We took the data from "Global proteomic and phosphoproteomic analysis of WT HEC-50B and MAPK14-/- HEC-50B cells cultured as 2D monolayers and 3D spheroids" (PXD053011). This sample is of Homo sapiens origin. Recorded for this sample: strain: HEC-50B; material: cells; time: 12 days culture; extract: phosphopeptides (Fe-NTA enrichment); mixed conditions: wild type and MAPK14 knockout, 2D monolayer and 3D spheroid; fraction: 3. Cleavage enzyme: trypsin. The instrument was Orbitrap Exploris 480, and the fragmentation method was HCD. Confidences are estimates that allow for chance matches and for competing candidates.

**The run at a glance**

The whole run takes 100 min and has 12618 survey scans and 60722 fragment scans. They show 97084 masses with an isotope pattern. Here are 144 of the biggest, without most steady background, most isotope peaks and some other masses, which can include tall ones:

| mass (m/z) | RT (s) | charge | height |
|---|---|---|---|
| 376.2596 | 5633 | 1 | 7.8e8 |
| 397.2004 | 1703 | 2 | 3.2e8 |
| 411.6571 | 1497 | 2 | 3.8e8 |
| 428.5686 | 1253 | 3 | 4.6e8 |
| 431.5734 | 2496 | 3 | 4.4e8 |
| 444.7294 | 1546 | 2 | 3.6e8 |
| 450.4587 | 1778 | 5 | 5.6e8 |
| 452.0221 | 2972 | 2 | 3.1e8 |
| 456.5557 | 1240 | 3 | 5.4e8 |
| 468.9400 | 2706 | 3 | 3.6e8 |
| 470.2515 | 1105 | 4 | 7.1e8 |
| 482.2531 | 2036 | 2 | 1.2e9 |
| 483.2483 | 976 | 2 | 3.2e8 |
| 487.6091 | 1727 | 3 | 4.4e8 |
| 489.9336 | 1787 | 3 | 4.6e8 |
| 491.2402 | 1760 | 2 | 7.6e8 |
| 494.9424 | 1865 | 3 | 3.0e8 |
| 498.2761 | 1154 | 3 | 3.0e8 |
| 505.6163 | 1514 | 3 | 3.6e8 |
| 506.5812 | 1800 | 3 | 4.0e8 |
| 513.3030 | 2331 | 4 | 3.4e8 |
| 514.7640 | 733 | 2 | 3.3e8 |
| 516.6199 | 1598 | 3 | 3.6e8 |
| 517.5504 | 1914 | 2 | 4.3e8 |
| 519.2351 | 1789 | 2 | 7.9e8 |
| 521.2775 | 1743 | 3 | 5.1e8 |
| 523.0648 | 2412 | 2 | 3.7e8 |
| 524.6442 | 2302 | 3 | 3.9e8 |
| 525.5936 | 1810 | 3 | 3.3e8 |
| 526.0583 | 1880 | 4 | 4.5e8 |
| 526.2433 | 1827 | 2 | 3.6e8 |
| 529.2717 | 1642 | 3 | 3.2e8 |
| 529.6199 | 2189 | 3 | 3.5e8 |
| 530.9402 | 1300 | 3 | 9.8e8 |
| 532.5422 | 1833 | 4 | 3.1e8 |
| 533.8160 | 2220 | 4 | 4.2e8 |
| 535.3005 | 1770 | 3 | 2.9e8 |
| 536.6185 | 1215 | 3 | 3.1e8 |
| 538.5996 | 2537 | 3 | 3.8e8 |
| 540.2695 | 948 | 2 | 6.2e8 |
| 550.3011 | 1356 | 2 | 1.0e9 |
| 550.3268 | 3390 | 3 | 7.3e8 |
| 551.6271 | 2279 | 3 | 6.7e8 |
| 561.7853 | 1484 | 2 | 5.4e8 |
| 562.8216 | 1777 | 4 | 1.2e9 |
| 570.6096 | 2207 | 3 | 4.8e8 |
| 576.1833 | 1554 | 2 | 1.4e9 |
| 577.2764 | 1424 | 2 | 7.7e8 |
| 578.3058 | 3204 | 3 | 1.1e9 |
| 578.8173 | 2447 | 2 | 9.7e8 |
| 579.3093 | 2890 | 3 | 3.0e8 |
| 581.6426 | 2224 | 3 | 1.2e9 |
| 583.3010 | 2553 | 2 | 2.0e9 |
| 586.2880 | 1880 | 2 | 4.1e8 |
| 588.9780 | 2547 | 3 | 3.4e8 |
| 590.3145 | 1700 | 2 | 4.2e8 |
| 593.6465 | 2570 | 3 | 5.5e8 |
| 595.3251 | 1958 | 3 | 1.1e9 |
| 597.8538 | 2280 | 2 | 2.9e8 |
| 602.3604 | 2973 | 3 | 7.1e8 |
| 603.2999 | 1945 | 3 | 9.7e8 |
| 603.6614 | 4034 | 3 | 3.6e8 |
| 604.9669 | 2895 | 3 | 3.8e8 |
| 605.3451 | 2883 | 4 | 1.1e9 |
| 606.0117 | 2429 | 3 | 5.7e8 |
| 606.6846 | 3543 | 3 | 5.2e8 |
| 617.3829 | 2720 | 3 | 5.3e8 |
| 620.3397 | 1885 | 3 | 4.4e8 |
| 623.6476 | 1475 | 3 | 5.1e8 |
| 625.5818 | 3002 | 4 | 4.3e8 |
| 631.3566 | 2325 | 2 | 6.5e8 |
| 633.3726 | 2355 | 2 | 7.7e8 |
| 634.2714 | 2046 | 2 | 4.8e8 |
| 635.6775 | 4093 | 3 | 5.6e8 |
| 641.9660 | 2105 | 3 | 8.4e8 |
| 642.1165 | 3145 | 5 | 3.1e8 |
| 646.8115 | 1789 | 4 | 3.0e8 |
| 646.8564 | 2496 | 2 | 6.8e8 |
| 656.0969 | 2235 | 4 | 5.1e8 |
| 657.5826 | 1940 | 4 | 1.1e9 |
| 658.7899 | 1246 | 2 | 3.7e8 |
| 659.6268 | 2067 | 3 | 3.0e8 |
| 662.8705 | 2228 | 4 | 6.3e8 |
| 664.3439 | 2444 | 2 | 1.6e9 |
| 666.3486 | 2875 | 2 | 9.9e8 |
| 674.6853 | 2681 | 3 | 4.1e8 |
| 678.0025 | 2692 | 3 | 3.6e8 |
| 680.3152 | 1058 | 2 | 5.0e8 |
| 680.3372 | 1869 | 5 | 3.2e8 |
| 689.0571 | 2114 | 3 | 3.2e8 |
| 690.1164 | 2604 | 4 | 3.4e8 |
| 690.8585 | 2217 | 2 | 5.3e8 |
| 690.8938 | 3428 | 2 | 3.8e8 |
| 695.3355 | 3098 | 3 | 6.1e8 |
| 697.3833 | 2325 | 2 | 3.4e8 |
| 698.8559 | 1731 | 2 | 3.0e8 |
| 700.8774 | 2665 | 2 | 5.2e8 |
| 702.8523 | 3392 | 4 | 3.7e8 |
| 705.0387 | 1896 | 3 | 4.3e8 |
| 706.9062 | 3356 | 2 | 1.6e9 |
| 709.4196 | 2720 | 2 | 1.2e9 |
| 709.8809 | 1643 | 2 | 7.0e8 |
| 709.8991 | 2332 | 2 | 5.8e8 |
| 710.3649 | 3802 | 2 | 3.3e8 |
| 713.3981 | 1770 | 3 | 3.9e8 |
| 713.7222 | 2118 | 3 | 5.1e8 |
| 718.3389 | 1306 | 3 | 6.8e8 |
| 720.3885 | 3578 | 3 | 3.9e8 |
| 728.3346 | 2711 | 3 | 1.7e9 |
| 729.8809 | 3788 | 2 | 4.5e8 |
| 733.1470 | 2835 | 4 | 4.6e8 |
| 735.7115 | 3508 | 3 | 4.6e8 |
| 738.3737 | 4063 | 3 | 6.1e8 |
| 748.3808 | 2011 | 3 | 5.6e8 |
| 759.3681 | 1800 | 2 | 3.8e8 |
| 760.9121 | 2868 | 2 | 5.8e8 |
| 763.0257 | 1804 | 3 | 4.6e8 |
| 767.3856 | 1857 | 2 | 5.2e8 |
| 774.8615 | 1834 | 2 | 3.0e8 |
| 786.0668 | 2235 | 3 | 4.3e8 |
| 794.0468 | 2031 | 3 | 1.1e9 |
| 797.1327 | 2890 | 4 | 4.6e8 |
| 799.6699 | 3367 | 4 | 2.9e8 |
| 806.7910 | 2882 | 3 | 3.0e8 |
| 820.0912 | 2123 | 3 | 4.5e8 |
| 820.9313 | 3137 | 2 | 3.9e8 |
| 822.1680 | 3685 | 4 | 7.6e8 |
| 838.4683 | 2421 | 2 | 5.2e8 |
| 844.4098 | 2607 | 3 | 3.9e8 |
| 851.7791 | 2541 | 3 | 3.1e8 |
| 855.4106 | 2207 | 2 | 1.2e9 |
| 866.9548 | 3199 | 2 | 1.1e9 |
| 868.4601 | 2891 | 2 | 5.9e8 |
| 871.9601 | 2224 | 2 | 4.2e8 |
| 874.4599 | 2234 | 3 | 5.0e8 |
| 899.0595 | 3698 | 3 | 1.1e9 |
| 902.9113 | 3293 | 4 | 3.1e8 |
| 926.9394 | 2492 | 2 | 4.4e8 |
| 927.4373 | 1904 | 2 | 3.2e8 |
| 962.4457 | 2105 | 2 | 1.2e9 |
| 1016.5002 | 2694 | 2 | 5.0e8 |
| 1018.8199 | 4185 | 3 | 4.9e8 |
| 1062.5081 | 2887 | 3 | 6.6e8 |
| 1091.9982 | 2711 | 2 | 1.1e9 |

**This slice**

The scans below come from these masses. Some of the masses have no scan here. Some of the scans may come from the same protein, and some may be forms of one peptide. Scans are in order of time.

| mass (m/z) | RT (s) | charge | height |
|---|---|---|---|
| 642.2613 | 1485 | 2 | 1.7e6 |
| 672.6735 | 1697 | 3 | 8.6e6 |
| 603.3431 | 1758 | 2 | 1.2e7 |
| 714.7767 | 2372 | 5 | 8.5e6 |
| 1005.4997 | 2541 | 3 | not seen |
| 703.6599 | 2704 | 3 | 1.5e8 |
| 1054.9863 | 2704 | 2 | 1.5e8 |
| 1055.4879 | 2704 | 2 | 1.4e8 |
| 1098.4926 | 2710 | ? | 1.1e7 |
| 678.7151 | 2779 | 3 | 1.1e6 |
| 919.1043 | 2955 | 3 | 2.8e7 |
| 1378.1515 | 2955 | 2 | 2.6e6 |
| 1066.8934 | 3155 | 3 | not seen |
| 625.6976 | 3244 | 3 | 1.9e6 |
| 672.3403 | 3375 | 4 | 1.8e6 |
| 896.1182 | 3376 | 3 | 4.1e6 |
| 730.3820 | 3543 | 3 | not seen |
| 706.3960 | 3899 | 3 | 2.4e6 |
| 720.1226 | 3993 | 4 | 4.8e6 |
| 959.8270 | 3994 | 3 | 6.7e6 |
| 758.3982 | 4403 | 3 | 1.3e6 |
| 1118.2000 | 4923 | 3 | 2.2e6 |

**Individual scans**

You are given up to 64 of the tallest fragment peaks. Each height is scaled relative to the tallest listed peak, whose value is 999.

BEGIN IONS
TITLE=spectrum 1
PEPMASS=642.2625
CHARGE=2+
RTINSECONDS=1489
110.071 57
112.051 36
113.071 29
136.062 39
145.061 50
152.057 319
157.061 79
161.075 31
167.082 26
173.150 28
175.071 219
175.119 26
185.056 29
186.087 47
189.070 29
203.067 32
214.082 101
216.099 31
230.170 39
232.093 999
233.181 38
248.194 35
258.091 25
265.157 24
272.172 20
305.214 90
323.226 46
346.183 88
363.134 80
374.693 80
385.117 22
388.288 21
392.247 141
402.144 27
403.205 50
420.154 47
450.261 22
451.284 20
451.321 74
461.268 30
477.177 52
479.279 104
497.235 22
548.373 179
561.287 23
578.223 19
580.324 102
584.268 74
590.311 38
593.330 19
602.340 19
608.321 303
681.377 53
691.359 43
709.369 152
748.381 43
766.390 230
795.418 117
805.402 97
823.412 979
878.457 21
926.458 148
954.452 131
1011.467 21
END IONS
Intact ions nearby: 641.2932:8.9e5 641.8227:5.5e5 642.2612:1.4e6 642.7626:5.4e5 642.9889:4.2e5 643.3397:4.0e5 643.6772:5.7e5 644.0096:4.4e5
What each peak is: int. GS at 145.061; int. GM-28 at 161.075; y2-98 at 175.071; int. GM at 189.070; int. TGG at 216.099; y3-98 at 232.093; intact tag at 305.214; y4-98 at 363.134; b1 at 392.247; y5-98 at 420.154; a2 at 451.284; b2-18 at 461.268; y6-98 at 477.177; b2 at 479.279; y7-98 at 578.223; a3 at 580.324; b3-18 at 590.311; b3 at 608.321; a4 at 681.377; b4-18 at 691.359; b4 at 709.369; b5-18 at 748.381; b5 at 766.390; a6 at 795.418; b6-18 at 805.402; b6 at 823.412; a7 at 926.458; b7 at 954.452; b8 at 1011.467
Candidates:
1) (+304.21)-SSETGGMGSS(+79.97): 65%
2) (+304.21)-SSETGGMGS(+79.97)S: 30%

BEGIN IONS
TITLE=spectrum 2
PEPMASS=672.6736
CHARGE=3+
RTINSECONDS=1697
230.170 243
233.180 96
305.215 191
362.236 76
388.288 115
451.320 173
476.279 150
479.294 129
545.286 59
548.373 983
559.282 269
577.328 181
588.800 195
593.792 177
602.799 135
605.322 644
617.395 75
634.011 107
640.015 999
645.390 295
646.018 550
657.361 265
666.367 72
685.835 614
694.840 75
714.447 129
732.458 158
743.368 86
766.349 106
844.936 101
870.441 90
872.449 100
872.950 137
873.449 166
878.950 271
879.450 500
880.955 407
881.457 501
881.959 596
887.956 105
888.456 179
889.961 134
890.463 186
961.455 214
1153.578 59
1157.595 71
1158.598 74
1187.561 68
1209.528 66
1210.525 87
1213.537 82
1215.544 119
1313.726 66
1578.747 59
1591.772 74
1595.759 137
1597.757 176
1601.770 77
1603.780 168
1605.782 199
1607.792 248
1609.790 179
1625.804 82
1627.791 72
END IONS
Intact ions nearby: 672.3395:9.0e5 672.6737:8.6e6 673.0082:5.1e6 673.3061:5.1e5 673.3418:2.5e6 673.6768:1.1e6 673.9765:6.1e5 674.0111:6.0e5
What each peak is: intact tag at 305.215; b1 at 362.236; y1 at 451.320; b2 at 476.279; y6-98^2 at 479.294; y2 at 548.373; b8^2 at 559.282; a3 at 577.328; b9-18^2 at 593.792; b9^2 at 602.799; b3 at 605.322; y3-98 at 617.395; prec-98^3 at 640.015; y10-98^2 at 657.361; b11-98^2 at 685.835; y4-98 at 714.447; b7 at 961.455; b9-17 at 1187.561; y10-98 at 1313.726
Candidates:
1) (+304.21)-GNEPGSDRSPS(+79.97)PK(+304.21): 65%
2) (+304.21)-GNEPGSDRS(+79.97)PSPK(+304.21): 35%

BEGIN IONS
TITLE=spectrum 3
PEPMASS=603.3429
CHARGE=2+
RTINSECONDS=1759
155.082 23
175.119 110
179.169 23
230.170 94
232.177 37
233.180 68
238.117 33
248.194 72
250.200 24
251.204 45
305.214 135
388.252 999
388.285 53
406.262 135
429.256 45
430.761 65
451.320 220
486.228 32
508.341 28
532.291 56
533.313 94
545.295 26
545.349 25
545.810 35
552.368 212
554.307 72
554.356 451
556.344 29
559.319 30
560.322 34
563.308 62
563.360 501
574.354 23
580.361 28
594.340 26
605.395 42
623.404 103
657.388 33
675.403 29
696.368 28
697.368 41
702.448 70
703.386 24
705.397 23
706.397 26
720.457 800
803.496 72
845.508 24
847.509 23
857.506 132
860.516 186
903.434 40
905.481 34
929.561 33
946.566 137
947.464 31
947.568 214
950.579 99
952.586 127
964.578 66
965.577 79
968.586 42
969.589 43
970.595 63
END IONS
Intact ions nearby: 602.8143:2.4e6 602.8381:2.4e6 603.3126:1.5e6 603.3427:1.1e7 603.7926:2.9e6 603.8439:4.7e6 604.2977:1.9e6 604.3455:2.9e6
What each peak is: no assignments
Candidates: unassigned

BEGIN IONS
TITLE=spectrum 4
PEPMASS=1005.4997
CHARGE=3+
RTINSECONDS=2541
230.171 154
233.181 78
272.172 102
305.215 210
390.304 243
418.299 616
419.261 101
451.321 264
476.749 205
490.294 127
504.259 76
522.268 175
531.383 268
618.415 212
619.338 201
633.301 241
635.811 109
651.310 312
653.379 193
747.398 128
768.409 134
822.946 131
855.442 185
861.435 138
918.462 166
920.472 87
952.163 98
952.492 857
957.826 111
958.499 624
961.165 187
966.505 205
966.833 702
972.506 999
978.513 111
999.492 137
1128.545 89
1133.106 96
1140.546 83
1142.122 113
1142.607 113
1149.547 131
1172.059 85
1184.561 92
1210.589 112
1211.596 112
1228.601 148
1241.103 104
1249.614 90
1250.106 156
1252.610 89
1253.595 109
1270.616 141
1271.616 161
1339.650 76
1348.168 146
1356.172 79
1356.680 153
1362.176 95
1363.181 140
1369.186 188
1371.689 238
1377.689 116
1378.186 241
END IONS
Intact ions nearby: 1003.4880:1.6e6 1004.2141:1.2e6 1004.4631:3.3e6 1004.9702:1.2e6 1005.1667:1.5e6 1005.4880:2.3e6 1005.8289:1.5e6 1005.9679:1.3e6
What each peak is: y2 at 272.172; intact tag at 305.215; a1 at 390.304; b1 at 418.299; y4-18 at 504.259; y4 at 522.268; b2 at 531.383; b3 at 618.415; y5-18 at 633.301; y11^2 at 635.811; y5 at 651.310; b14-98^2 at 822.946; y11-18 at 1252.610; y11-17 at 1253.595; y11 at 1270.616; y11 isotope at 1271.616; y12-98 at 1339.650
Candidates:
1) (+304.21)-IISPGSSTPSSTRS(+79.97)PPPGRDESYPR at M+2: 70%
2) (+304.21)-IISPGS(+79.97)STPSSTRSPPPGRDESYPR at M+2: 10%
3) another sequence or form: 20%

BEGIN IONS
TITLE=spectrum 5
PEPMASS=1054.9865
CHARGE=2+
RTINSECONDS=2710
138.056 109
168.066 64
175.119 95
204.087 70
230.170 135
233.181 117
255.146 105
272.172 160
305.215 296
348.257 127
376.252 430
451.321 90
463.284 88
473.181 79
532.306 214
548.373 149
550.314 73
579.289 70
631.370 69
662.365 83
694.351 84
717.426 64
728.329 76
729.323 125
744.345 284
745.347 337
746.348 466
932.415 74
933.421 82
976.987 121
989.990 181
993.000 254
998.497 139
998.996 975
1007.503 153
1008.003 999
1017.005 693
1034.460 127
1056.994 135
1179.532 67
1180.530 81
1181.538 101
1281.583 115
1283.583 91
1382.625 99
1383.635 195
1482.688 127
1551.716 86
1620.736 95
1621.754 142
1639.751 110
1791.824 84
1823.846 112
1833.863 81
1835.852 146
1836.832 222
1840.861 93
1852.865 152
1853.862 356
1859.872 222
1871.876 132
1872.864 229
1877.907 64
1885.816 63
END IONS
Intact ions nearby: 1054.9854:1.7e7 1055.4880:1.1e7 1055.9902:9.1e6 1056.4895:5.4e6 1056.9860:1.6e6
What each peak is: y1 at 175.119; y2-17 at 255.146; y2 at 272.172; intact tag at 305.215; a1 at 348.257; b1 at 376.252; b2 at 463.284; b3-18 at 532.306; b3 at 550.314; b4-18 at 631.370; y6 at 744.345
Candidates:
1) (+304.21)-ASSVT(+79.97)TFTGEPNTC(+57.02)PR: 50%
2) (+304.21)-ASSVTT(+79.97)FTGEPNTC(+57.02)PR: 20%
3) (+304.21)-ASS(+79.97)VTTFTGEPNTC(+57.02)PR: 15%
4) another sequence or form: 15%

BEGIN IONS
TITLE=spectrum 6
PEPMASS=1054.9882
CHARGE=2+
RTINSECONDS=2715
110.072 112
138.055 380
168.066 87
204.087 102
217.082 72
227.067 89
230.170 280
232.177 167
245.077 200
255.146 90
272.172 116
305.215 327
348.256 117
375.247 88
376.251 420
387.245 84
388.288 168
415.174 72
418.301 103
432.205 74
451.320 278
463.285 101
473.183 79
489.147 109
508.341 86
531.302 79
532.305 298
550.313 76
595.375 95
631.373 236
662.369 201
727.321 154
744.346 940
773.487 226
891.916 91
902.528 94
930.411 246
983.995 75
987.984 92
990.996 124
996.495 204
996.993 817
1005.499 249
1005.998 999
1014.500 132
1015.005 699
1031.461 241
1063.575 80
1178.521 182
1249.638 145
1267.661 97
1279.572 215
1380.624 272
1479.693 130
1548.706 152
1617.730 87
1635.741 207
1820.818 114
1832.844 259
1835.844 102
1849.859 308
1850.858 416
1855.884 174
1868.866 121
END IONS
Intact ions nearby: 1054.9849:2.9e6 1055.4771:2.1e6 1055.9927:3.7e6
What each peak is: y2-17 at 255.146; y2 at 272.172; intact tag at 305.215; a1 at 348.256; b1 at 376.251; y3-17 at 415.174; y3 at 432.205; b2 at 463.285; int. PNTC(+57.02) at 473.183; b3-98 at 532.305; b4-98 at 631.373; y6-17 at 727.321; y6 at 744.346; y8 at 930.411; prec-98^2 at 1005.998; y9 at 1031.461; y10 at 1178.521; b10-98 at 1267.661; y11 at 1279.572; y12 at 1380.624; y13 at 1479.693; y14-98 at 1548.706; y15-98 at 1635.741
Candidates:
1) (+304.21)-ASS(+79.97)VTTFTGEPNTC(+57.02)PR: 98%

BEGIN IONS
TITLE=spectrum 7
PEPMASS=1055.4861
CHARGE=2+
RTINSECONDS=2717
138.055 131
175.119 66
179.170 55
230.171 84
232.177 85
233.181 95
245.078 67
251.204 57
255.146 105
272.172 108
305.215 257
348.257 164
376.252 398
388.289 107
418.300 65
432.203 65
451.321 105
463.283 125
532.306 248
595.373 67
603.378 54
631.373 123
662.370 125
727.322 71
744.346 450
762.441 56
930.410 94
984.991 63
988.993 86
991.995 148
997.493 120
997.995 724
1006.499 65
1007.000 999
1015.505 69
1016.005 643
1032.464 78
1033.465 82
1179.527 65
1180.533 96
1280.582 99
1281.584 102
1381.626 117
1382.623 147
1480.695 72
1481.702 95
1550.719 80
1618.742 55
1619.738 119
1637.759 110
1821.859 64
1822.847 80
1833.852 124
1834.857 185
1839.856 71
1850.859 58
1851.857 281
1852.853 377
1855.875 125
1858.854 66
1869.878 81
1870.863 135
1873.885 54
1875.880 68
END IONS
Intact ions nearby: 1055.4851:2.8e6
What each peak is: y1 at 175.119; y2-17 at 255.146; y2 at 272.172; intact tag at 305.215; a1 at 348.257; b1 at 376.252; y3 at 432.203; b2 at 463.283; b3-98 at 532.306; b4-98 at 631.373; y6-17 at 727.322; y6 at 744.346; y8 at 930.410
Candidates:
1) (+304.21)-ASS(+79.97)VTTFTGEPNTC(+57.02)PR at M+1: 80%
2) (+304.21)-ASSVT(+79.97)TFTGEPNTC(+57.02)PR at M+1: 10%

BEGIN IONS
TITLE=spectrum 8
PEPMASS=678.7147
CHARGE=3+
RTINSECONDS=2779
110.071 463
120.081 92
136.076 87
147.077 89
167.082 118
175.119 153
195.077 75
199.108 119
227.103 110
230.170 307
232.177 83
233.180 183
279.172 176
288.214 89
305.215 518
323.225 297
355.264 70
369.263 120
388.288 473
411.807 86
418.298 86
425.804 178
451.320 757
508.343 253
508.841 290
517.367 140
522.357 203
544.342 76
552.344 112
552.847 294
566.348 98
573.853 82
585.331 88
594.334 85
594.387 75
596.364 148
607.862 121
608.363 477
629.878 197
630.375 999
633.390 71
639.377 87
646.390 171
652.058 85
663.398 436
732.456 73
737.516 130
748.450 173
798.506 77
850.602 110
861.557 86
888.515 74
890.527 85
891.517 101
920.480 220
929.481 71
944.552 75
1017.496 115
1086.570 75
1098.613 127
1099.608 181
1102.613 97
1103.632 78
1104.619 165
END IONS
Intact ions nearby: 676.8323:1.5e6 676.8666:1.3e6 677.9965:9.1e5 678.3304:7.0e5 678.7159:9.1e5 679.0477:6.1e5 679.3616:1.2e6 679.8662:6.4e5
What each peak is: intact tag at 305.215; b1^2 at 369.263; b2^2 at 425.804; y1 at 451.320; b4-98^2 at 508.841; y2 at 566.348; y3 at 663.398; b1 at 737.516; b2 at 850.602; y5 at 920.480
Candidates:
1) (+304.21)-K(+304.21)LPS(+79.97)PC(+57.02)PDK(+304.21): 99%

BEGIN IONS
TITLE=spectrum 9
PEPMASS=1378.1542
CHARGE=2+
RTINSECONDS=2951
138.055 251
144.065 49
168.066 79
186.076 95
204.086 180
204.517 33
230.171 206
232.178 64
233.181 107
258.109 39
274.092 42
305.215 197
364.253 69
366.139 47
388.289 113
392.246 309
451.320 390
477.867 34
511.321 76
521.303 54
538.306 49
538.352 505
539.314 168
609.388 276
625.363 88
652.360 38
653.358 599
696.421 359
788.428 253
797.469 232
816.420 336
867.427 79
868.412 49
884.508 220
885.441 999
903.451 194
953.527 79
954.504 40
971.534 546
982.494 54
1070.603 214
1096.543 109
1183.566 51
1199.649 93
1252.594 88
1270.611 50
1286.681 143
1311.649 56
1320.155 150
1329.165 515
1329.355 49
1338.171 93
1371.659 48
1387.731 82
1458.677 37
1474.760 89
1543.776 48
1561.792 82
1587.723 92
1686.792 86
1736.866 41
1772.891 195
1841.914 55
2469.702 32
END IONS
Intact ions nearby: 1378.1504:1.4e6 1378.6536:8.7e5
What each peak is: intact tag at 305.215; a1 at 364.253; b1 at 392.246; y1 at 451.320; a2 at 511.321; b2-18 at 521.303; y2 at 538.352; b2 at 539.314; y3 at 609.388; a3 at 625.363; b3 at 653.358; y4 at 696.421; a4 at 788.428; y5 at 797.469; b4 at 816.420; y6 at 884.508; b5-98 at 885.441; y7-18 at 953.527; y7-17 at 954.504; y7 at 971.534; b6-98 at 982.494; y8 at 1070.603; b7-98 at 1096.543; b8-98 at 1183.566; y9 at 1199.649; b9-98 at 1270.611; y10 at 1286.681; prec-98^2 at 1329.165; b10-98 at 1371.659; y11 at 1387.731; b11-98 at 1458.677; y12 at 1474.760; y13-18 at 1543.776; y13 at 1561.792; b12-98 at 1587.723; b13-98 at 1686.792; y15 at 1772.891; y16-98 at 1841.914
Candidates:
1) (+304.21)-SFNYS(+79.97)PNSSTSEVSSTSASK(+304.21): 95%

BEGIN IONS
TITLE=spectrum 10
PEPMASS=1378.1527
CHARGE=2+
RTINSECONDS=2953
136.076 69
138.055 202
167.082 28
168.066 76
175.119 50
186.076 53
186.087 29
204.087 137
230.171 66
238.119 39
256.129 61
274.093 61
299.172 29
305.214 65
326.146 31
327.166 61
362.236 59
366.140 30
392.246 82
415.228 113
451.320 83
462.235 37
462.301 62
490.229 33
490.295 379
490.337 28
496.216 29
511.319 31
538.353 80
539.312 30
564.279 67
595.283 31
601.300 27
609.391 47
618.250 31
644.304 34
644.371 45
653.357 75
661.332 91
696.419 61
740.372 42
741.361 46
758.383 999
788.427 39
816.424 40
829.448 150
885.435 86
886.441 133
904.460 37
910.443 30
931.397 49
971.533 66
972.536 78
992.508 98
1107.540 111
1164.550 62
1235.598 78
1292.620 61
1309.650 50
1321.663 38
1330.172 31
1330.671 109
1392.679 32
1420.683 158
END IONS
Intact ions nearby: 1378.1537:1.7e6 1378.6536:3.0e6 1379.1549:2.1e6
What each peak is: Y immonium at 136.076; intact tag at 305.214; b1 at 392.246; y1 at 451.320; a2 at 511.319; y2 at 538.353; b2 at 539.312; y3 at 609.391; b3 at 653.357; y4 at 696.419; a4 at 788.427; b4 at 816.424; b5-98 at 885.435; y7 at 971.533; y7 isotope at 972.536
Candidates:
1) (+304.21)-SFNYS(+79.97)PNSSTSEVSSTSASK(+304.21): 50%
2) (+304.21)-SFNYSPNSSTS(+79.97)EVSSTSASK(+304.21): 15%
3) (+304.21)-SFNYSPNSS(+79.97)TSEVSSTSASK(+304.21): 10%
4) (+304.21)-SFNYSPNS(+79.97)STSEVSSTSASK(+304.21): 10%
5) another sequence or form: 15%

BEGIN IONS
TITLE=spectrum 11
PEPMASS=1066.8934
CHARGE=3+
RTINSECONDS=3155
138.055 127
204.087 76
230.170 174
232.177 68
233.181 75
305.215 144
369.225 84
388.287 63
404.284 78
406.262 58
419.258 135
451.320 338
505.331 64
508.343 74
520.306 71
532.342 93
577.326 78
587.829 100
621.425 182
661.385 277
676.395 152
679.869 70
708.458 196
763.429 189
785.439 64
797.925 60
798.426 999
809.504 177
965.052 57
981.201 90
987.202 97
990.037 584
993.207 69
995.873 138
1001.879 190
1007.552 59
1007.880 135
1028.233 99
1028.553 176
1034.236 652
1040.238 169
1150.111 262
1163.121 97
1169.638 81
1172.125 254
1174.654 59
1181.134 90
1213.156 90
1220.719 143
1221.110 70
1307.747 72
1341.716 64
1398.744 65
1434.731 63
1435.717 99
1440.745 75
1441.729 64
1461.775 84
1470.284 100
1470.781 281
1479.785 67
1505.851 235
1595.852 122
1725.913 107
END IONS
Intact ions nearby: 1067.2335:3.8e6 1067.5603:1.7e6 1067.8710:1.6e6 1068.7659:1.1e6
What each peak is: intact tag at 305.215; b1 at 419.258; y1 at 451.320; b2 at 520.306; b3 at 577.326; b9^2 at 587.829; y3 at 621.425; b4 at 676.395; b11^2 at 679.869; y4 at 708.458; b5 at 763.429; b14-98^2 at 798.426; y5 at 809.504; prec-98^3 at 1034.236; y21-98^2 at 1169.638; b9 at 1174.654; y22-98^2 at 1213.156; y9 at 1220.719; y10 at 1307.747; b11-17 at 1341.716; y12 at 1505.851; b14-98 at 1595.852
Candidates:
1) (+304.21)-NTGVSPASRPSPGT(+79.97)PTSPSNLTSGLK(+304.21): 95%

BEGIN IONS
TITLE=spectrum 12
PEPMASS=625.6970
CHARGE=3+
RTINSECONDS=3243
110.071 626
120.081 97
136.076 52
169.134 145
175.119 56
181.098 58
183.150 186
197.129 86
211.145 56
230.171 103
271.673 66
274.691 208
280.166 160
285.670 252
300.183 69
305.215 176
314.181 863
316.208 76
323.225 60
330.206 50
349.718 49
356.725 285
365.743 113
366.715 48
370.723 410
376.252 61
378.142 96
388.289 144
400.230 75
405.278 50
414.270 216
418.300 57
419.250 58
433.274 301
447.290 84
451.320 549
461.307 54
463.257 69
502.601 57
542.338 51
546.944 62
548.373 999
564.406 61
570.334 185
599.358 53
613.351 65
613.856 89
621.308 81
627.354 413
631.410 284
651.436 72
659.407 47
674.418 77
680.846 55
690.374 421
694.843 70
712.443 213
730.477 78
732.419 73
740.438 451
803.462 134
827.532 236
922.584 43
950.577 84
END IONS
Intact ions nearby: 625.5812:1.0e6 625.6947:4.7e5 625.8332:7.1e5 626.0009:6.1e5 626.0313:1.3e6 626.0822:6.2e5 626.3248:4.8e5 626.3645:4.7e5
What each peak is: H immonium at 110.071; int. PV-28 at 169.134; int. IP-28 at 183.150; int. PV at 197.129; int. IP at 211.145; y2^2 at 274.691; b2^2 at 285.670; intact tag at 305.215; b3^2 at 314.181; y3-98^2 at 316.208; y4-98^2 at 365.743; b4^2 at 370.723; int. PVT(+79.97) at 378.142; a1 at 405.278; y5-98^2 at 414.270; b5^2 at 419.250; b1 at 433.274; y1 at 451.320; y5^2 at 463.257; a2 at 542.338; y2 at 548.373; b2 at 570.334; a3 at 599.358; b3 at 627.354; y3-98 at 631.410; a4 at 712.443; y4-98 at 730.477; b4 at 740.438; y5-98 at 827.532; a6 at 922.584; b6 at 950.577
Candidates:
1) (+304.21)-QHGIPIPVT(+79.97)PK(+304.21): 99%

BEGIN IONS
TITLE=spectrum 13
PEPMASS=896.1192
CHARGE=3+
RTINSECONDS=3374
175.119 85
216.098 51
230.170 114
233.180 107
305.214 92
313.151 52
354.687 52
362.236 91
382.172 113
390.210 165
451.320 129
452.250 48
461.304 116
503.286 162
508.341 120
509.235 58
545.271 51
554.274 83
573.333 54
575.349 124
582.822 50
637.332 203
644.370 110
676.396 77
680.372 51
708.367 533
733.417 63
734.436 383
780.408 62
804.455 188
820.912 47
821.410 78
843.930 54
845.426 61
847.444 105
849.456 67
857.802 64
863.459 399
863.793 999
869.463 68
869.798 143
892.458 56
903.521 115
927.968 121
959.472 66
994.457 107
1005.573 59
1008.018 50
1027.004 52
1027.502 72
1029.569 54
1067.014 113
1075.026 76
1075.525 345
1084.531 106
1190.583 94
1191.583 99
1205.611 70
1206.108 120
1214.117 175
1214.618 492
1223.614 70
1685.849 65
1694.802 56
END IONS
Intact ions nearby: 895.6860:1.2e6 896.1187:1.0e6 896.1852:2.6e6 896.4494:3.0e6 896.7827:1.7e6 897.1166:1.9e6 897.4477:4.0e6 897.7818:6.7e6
What each peak is: intact tag at 305.214; b1 at 362.236; y1 at 451.320; b2 at 461.304; y6^2 at 503.286; y2 at 508.341; b3 at 575.349; b4 at 676.396; b5 at 733.417; y4 at 734.436; y10^2 at 780.408; b6 at 804.455; y5 at 849.456; prec-98^3 at 863.459; prec-98^3 isotope at 863.793; b7 at 903.521; b15-98^2 at 927.968; y6 at 1005.573; b9-98 at 1029.569; y12-98 at 1685.849
Candidates:
1) (+304.21)-GVNTGAVGS(+79.97)YIYDRDPEGK(+304.21): 99%

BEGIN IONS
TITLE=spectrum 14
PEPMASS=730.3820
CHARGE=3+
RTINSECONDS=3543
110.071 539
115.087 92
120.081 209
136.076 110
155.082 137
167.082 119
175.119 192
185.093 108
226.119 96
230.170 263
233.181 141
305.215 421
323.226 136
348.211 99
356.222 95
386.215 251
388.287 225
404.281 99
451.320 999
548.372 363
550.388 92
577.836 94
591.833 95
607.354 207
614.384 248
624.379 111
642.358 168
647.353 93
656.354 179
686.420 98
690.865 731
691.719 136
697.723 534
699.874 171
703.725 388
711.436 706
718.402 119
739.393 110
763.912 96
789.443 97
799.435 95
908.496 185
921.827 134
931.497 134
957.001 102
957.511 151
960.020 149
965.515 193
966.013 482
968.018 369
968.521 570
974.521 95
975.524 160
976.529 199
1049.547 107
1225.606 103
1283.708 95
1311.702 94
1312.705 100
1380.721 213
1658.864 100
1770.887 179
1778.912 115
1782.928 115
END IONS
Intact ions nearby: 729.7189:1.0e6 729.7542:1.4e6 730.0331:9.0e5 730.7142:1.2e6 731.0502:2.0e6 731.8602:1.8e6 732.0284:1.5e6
What each peak is: F immonium at 120.081; Y immonium at 136.076; intact tag at 305.215; y3^2 at 356.222; y1 at 451.320; b8^2 at 591.833; b2-17 at 607.354; y2 at 614.384; b2 at 624.379; b9-18^2 at 647.353; b9^2 at 656.354; b10-98^2 at 690.865; prec-98^3 at 697.723; y3 at 711.436; b11-98^2 at 739.393; b5-17 at 908.496; a9 at 1283.708; b9 at 1311.702; b9 isotope at 1312.705; b10-98 at 1380.721
Candidates:
1) (+304.21)-YRPFGLGSES(+79.97)PYK(+304.21): 99%

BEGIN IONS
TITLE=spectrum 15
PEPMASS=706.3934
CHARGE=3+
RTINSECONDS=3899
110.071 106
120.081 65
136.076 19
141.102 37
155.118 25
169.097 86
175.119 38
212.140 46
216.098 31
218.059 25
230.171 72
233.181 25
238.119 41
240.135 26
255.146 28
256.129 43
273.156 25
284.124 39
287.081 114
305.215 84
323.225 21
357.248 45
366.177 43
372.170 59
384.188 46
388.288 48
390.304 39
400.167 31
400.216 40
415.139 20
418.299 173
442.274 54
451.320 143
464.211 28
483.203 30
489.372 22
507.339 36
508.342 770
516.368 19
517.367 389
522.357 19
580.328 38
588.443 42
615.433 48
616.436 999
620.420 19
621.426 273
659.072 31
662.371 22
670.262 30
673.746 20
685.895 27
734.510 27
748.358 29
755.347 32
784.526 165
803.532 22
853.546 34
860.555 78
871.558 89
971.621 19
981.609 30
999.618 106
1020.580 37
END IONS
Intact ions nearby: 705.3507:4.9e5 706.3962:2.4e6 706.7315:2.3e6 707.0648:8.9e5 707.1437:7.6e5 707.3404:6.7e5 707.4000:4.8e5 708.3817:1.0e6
What each peak is: int. PA-28 at 141.102; int. PA at 169.097; int. SQ at 216.098; int. C(+57.02)G at 218.059; int. PAS-18 at 238.119; int. PAS at 256.129; intact tag at 305.215; int. PASQ at 384.188; a1 at 390.304; b1 at 418.299; y1 at 451.320; a2 at 489.372; y2 at 508.342; b2 at 517.367; a3 at 588.443; b3 at 616.436; y3 at 621.426; y4 at 734.510; b5 at 784.526; y5-98 at 803.532; b6-18 at 853.546; y6-98 at 860.555; b6 at 871.558; a7 at 971.621; b7-18 at 981.609; b7 at 999.618; y7-98 at 1020.580
Candidates:
1) (+304.21)-LVVPASQC(+57.02)GS(+79.97)LIGK(+304.21): 99%

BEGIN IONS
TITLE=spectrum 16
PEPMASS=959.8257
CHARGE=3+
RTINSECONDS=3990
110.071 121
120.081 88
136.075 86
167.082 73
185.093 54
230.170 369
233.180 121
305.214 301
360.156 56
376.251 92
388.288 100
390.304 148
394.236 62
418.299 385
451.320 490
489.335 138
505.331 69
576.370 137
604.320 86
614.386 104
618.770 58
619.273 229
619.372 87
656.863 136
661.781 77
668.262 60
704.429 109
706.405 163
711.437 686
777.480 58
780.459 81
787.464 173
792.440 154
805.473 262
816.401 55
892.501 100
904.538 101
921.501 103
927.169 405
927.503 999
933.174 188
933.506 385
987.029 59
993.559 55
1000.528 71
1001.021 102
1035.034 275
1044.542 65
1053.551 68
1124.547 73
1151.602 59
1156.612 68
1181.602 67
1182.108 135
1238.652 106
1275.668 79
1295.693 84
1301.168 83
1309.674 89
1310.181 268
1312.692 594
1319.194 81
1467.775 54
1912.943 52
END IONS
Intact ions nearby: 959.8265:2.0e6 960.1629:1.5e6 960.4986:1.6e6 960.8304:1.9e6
Compared with scan 14, this peptide measures about 688.33 Da heavier. The peaks in common include that scan's y1, y2 and y3. Moved by the same mass, divided by the ion's charge: scan 14's b9^2 to 1000.528 (b16^2 here).
What each peak is: F immonium at 120.081; Y immonium at 136.075; intact tag at 305.214; a1 at 390.304; b1 at 418.299; y1 at 451.320; b2 at 505.331; y2 at 614.386; b3 at 619.372; b9^2 at 656.863; b4 at 706.405; y3 at 711.437; a5 at 777.480; y4-98 at 780.459; b5-18 at 787.464; b5 at 805.473; b6 at 892.501; prec-98^3 at 927.169; prec-98^3 isotope at 927.503; b7 at 993.559; b16^2 at 1000.528; b16^2 isotope at 1001.021; b17-98^2 at 1035.034; y7-98 at 1053.551; b8 at 1156.612; y19-98^2 at 1181.602; y19-98^2 isotope at 1182.108; b9-17 at 1295.693; y11-98 at 1467.775
Candidates:
1) (+304.21)-LSNSVSTYRPFGLGSES(+79.97)PYK(+304.21): 95%

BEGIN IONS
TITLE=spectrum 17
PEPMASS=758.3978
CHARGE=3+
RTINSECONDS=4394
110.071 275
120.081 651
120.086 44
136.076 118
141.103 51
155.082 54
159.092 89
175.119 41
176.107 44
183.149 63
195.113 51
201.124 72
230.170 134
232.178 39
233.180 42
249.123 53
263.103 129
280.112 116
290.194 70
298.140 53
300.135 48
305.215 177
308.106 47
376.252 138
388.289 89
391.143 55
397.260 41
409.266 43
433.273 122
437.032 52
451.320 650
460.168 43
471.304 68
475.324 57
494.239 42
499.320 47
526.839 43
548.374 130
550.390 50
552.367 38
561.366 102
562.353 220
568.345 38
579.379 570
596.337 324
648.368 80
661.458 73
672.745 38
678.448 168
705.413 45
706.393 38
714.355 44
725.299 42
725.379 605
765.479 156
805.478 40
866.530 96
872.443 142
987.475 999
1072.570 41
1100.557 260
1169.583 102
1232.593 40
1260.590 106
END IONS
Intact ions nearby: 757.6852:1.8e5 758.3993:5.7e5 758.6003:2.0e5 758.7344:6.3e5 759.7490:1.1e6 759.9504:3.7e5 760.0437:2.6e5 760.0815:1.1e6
What each peak is: F immonium at 120.081; Y immonium at 136.076; int. FT at 249.123; int. FD at 263.103; int. C(+57.02)F-28 at 280.112; y2^2 at 290.194; intact tag at 305.215; int. C(+57.02)F at 308.106; b1 at 376.252; b2 at 433.273; y1 at 451.320; y2-18 at 561.366; y2-17 at 562.353; a3 at 568.345; y2 at 579.379; b3 at 596.337; y3 at 678.448; b4 at 725.379; y4 at 765.479; y5 at 866.530; b5 at 872.443; b6 at 987.475; a7 at 1072.570; b7 at 1100.557; a8 at 1232.593; b8 at 1260.590
Candidates:
1) (+304.21)-AGYEFDIC(+57.02)FTSVQK(+304.21): 99%

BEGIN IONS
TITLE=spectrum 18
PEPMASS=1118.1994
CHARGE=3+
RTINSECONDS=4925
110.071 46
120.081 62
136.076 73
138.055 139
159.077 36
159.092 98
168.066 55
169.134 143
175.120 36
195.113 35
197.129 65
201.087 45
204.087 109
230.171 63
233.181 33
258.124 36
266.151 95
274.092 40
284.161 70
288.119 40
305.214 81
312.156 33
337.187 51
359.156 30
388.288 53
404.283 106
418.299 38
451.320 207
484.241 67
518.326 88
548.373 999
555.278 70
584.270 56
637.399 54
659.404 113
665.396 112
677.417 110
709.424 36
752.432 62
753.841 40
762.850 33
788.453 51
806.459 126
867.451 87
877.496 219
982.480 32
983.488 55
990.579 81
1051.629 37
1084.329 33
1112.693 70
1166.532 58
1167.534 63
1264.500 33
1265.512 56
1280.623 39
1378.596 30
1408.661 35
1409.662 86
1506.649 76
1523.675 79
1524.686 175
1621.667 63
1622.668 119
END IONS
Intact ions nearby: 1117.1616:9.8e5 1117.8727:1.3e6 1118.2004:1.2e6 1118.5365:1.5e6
What each peak is: F immonium at 120.081; int. SA at 159.077; W immonium at 159.092; int. PV-28 at 169.134; int. PV at 197.129; int. AE at 201.087; int. AW at 258.124; int. PVS-18 at 266.151; int. PVS at 284.161; int. SAE at 288.119; intact tag at 305.214; int. DPV at 312.156; int. SAEA at 359.156; b1 at 404.283; y1 at 451.320; int. PVSAE at 484.241; b2 at 518.326; y2 at 548.373; int. PVSAEA at 555.278; a3 at 637.399; y3-18 at 659.404; b3 at 665.396; y3 at 677.417; b4 at 752.432; y4-18 at 788.453; y4 at 806.459; b5 at 867.451; y5 at 877.496; b6 at 982.480; b6 isotope at 983.488; y6 at 990.579; b8-98 at 1166.532; b8-98 isotope at 1167.534; b8 at 1264.500; b8 isotope at 1265.512; b10-98 at 1408.661; b10-98 isotope at 1409.662; b11-98 at 1523.675; b11-98 isotope at 1524.686; b11 at 1621.667; b11 isotope at 1622.668
Candidates:
1) (+304.21)-VNFSDDS(+79.97)DLEDPVSAEAWLAEEPK(+304.21) at M+1: 99%

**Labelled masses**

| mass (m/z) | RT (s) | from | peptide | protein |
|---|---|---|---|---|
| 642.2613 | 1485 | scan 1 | (+304.21)-SSETGGMGSS(+79.97) (site uncertain) | PCBP2 |
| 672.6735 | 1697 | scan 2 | (+304.21)-GNEPGSDRSPS(+79.97)PK(+304.21) (site uncertain) | a variant or close relative of RPRD2 |
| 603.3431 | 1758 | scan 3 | no label | - |
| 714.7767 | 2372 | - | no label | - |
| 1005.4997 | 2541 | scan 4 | (+304.21)-IISPGSSTPSSTRS(+79.97)PPPGRDESYPR at M+2 (uncertain) | RPRD2, if the peptide is right |
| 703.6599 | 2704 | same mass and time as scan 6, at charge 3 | (+304.21)-ASS(+79.97)VTTFTGEPNTC(+57.02)PR | CRIP2 |
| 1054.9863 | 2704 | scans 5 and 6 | (+304.21)-ASS(+79.97)VTTFTGEPNTC(+57.02)PR | CRIP2 |
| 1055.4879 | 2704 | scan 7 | (+304.21)-ASS(+79.97)VTTFTGEPNTC(+57.02)PR at M+1 (site uncertain) | CRIP2 |
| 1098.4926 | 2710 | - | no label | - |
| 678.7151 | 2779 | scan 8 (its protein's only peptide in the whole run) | (+304.21)-K(+304.21)LPS(+79.97)PC(+57.02)PDK(+304.21) | ESPL1 (rests on one peptide) |
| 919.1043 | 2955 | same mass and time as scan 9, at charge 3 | (+304.21)-SFNYS(+79.97)PNSSTSEVSSTSASK(+304.21) | RPRD2 |
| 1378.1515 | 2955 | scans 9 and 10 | (+304.21)-SFNYS(+79.97)PNSSTSEVSSTSASK(+304.21) | RPRD2 |
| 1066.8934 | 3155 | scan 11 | (+304.21)-NTGVSPASRPSPGT(+79.97)PTSPSNLTSGLK(+304.21) | RPRD2 |
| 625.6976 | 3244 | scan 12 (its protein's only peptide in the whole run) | (+304.21)-QHGIPIPVT(+79.97)PK(+304.21) | ASS1 (rests on one peptide) |
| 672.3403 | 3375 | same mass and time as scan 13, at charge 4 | (+304.21)-GVNTGAVGS(+79.97)YIYDRDPEGK(+304.21) | CRIP2 |
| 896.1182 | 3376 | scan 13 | (+304.21)-GVNTGAVGS(+79.97)YIYDRDPEGK(+304.21) | CRIP2 |
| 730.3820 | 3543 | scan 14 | (+304.21)-YRPFGLGSES(+79.97)PYK(+304.21) | RPRD2 |
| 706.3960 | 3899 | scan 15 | (+304.21)-LVVPASQC(+57.02)GS(+79.97)LIGK(+304.21) | PCBP2 (or a close relative) |
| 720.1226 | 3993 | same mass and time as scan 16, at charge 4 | (+304.21)-LSNSVSTYRPFGLGSES(+79.97)PYK(+304.21) | RPRD2 |
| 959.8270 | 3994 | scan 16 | (+304.21)-LSNSVSTYRPFGLGSES(+79.97)PYK(+304.21) | RPRD2 |
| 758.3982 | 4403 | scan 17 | (+304.21)-AGYEFDIC(+57.02)FTSVQK(+304.21) | PGAM1 |
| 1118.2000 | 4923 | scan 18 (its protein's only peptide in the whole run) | (+304.21)-VNFSDDS(+79.97)DLEDPVSAEAWLAEEPK(+304.21) at M+1 | ESPL1 (rests on one peptide) |

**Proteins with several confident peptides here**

- Scans 1 and 15: 2 peptides of Poly(rC)-binding protein 2 (PCBP2, Q15366). These scans cover residues 102-115 and 356-365 of its 365 residues. 1 of the peptides could also come from a close relative.
- Scans 2, 9, 11, 14 and 16: 5 peptides of Regulation of nuclear pre-mRNA domain-containing protein 2 (RPRD2, Q5VT52) or of its close relatives. Scans 4 and 10 may belong here too.
- Scans 5, 6, 7 and 13: 2 peptides of Cysteine-rich protein 2 (CRIP2, P52943). These scans cover residues 113-128 and 187-205 of its 208 residues.
- Scans 8 and 18: 2 peptides of Separin (ESPL1, Q14674). These scans cover residues 1393-1416 and 1542-1550 of its 2120 residues.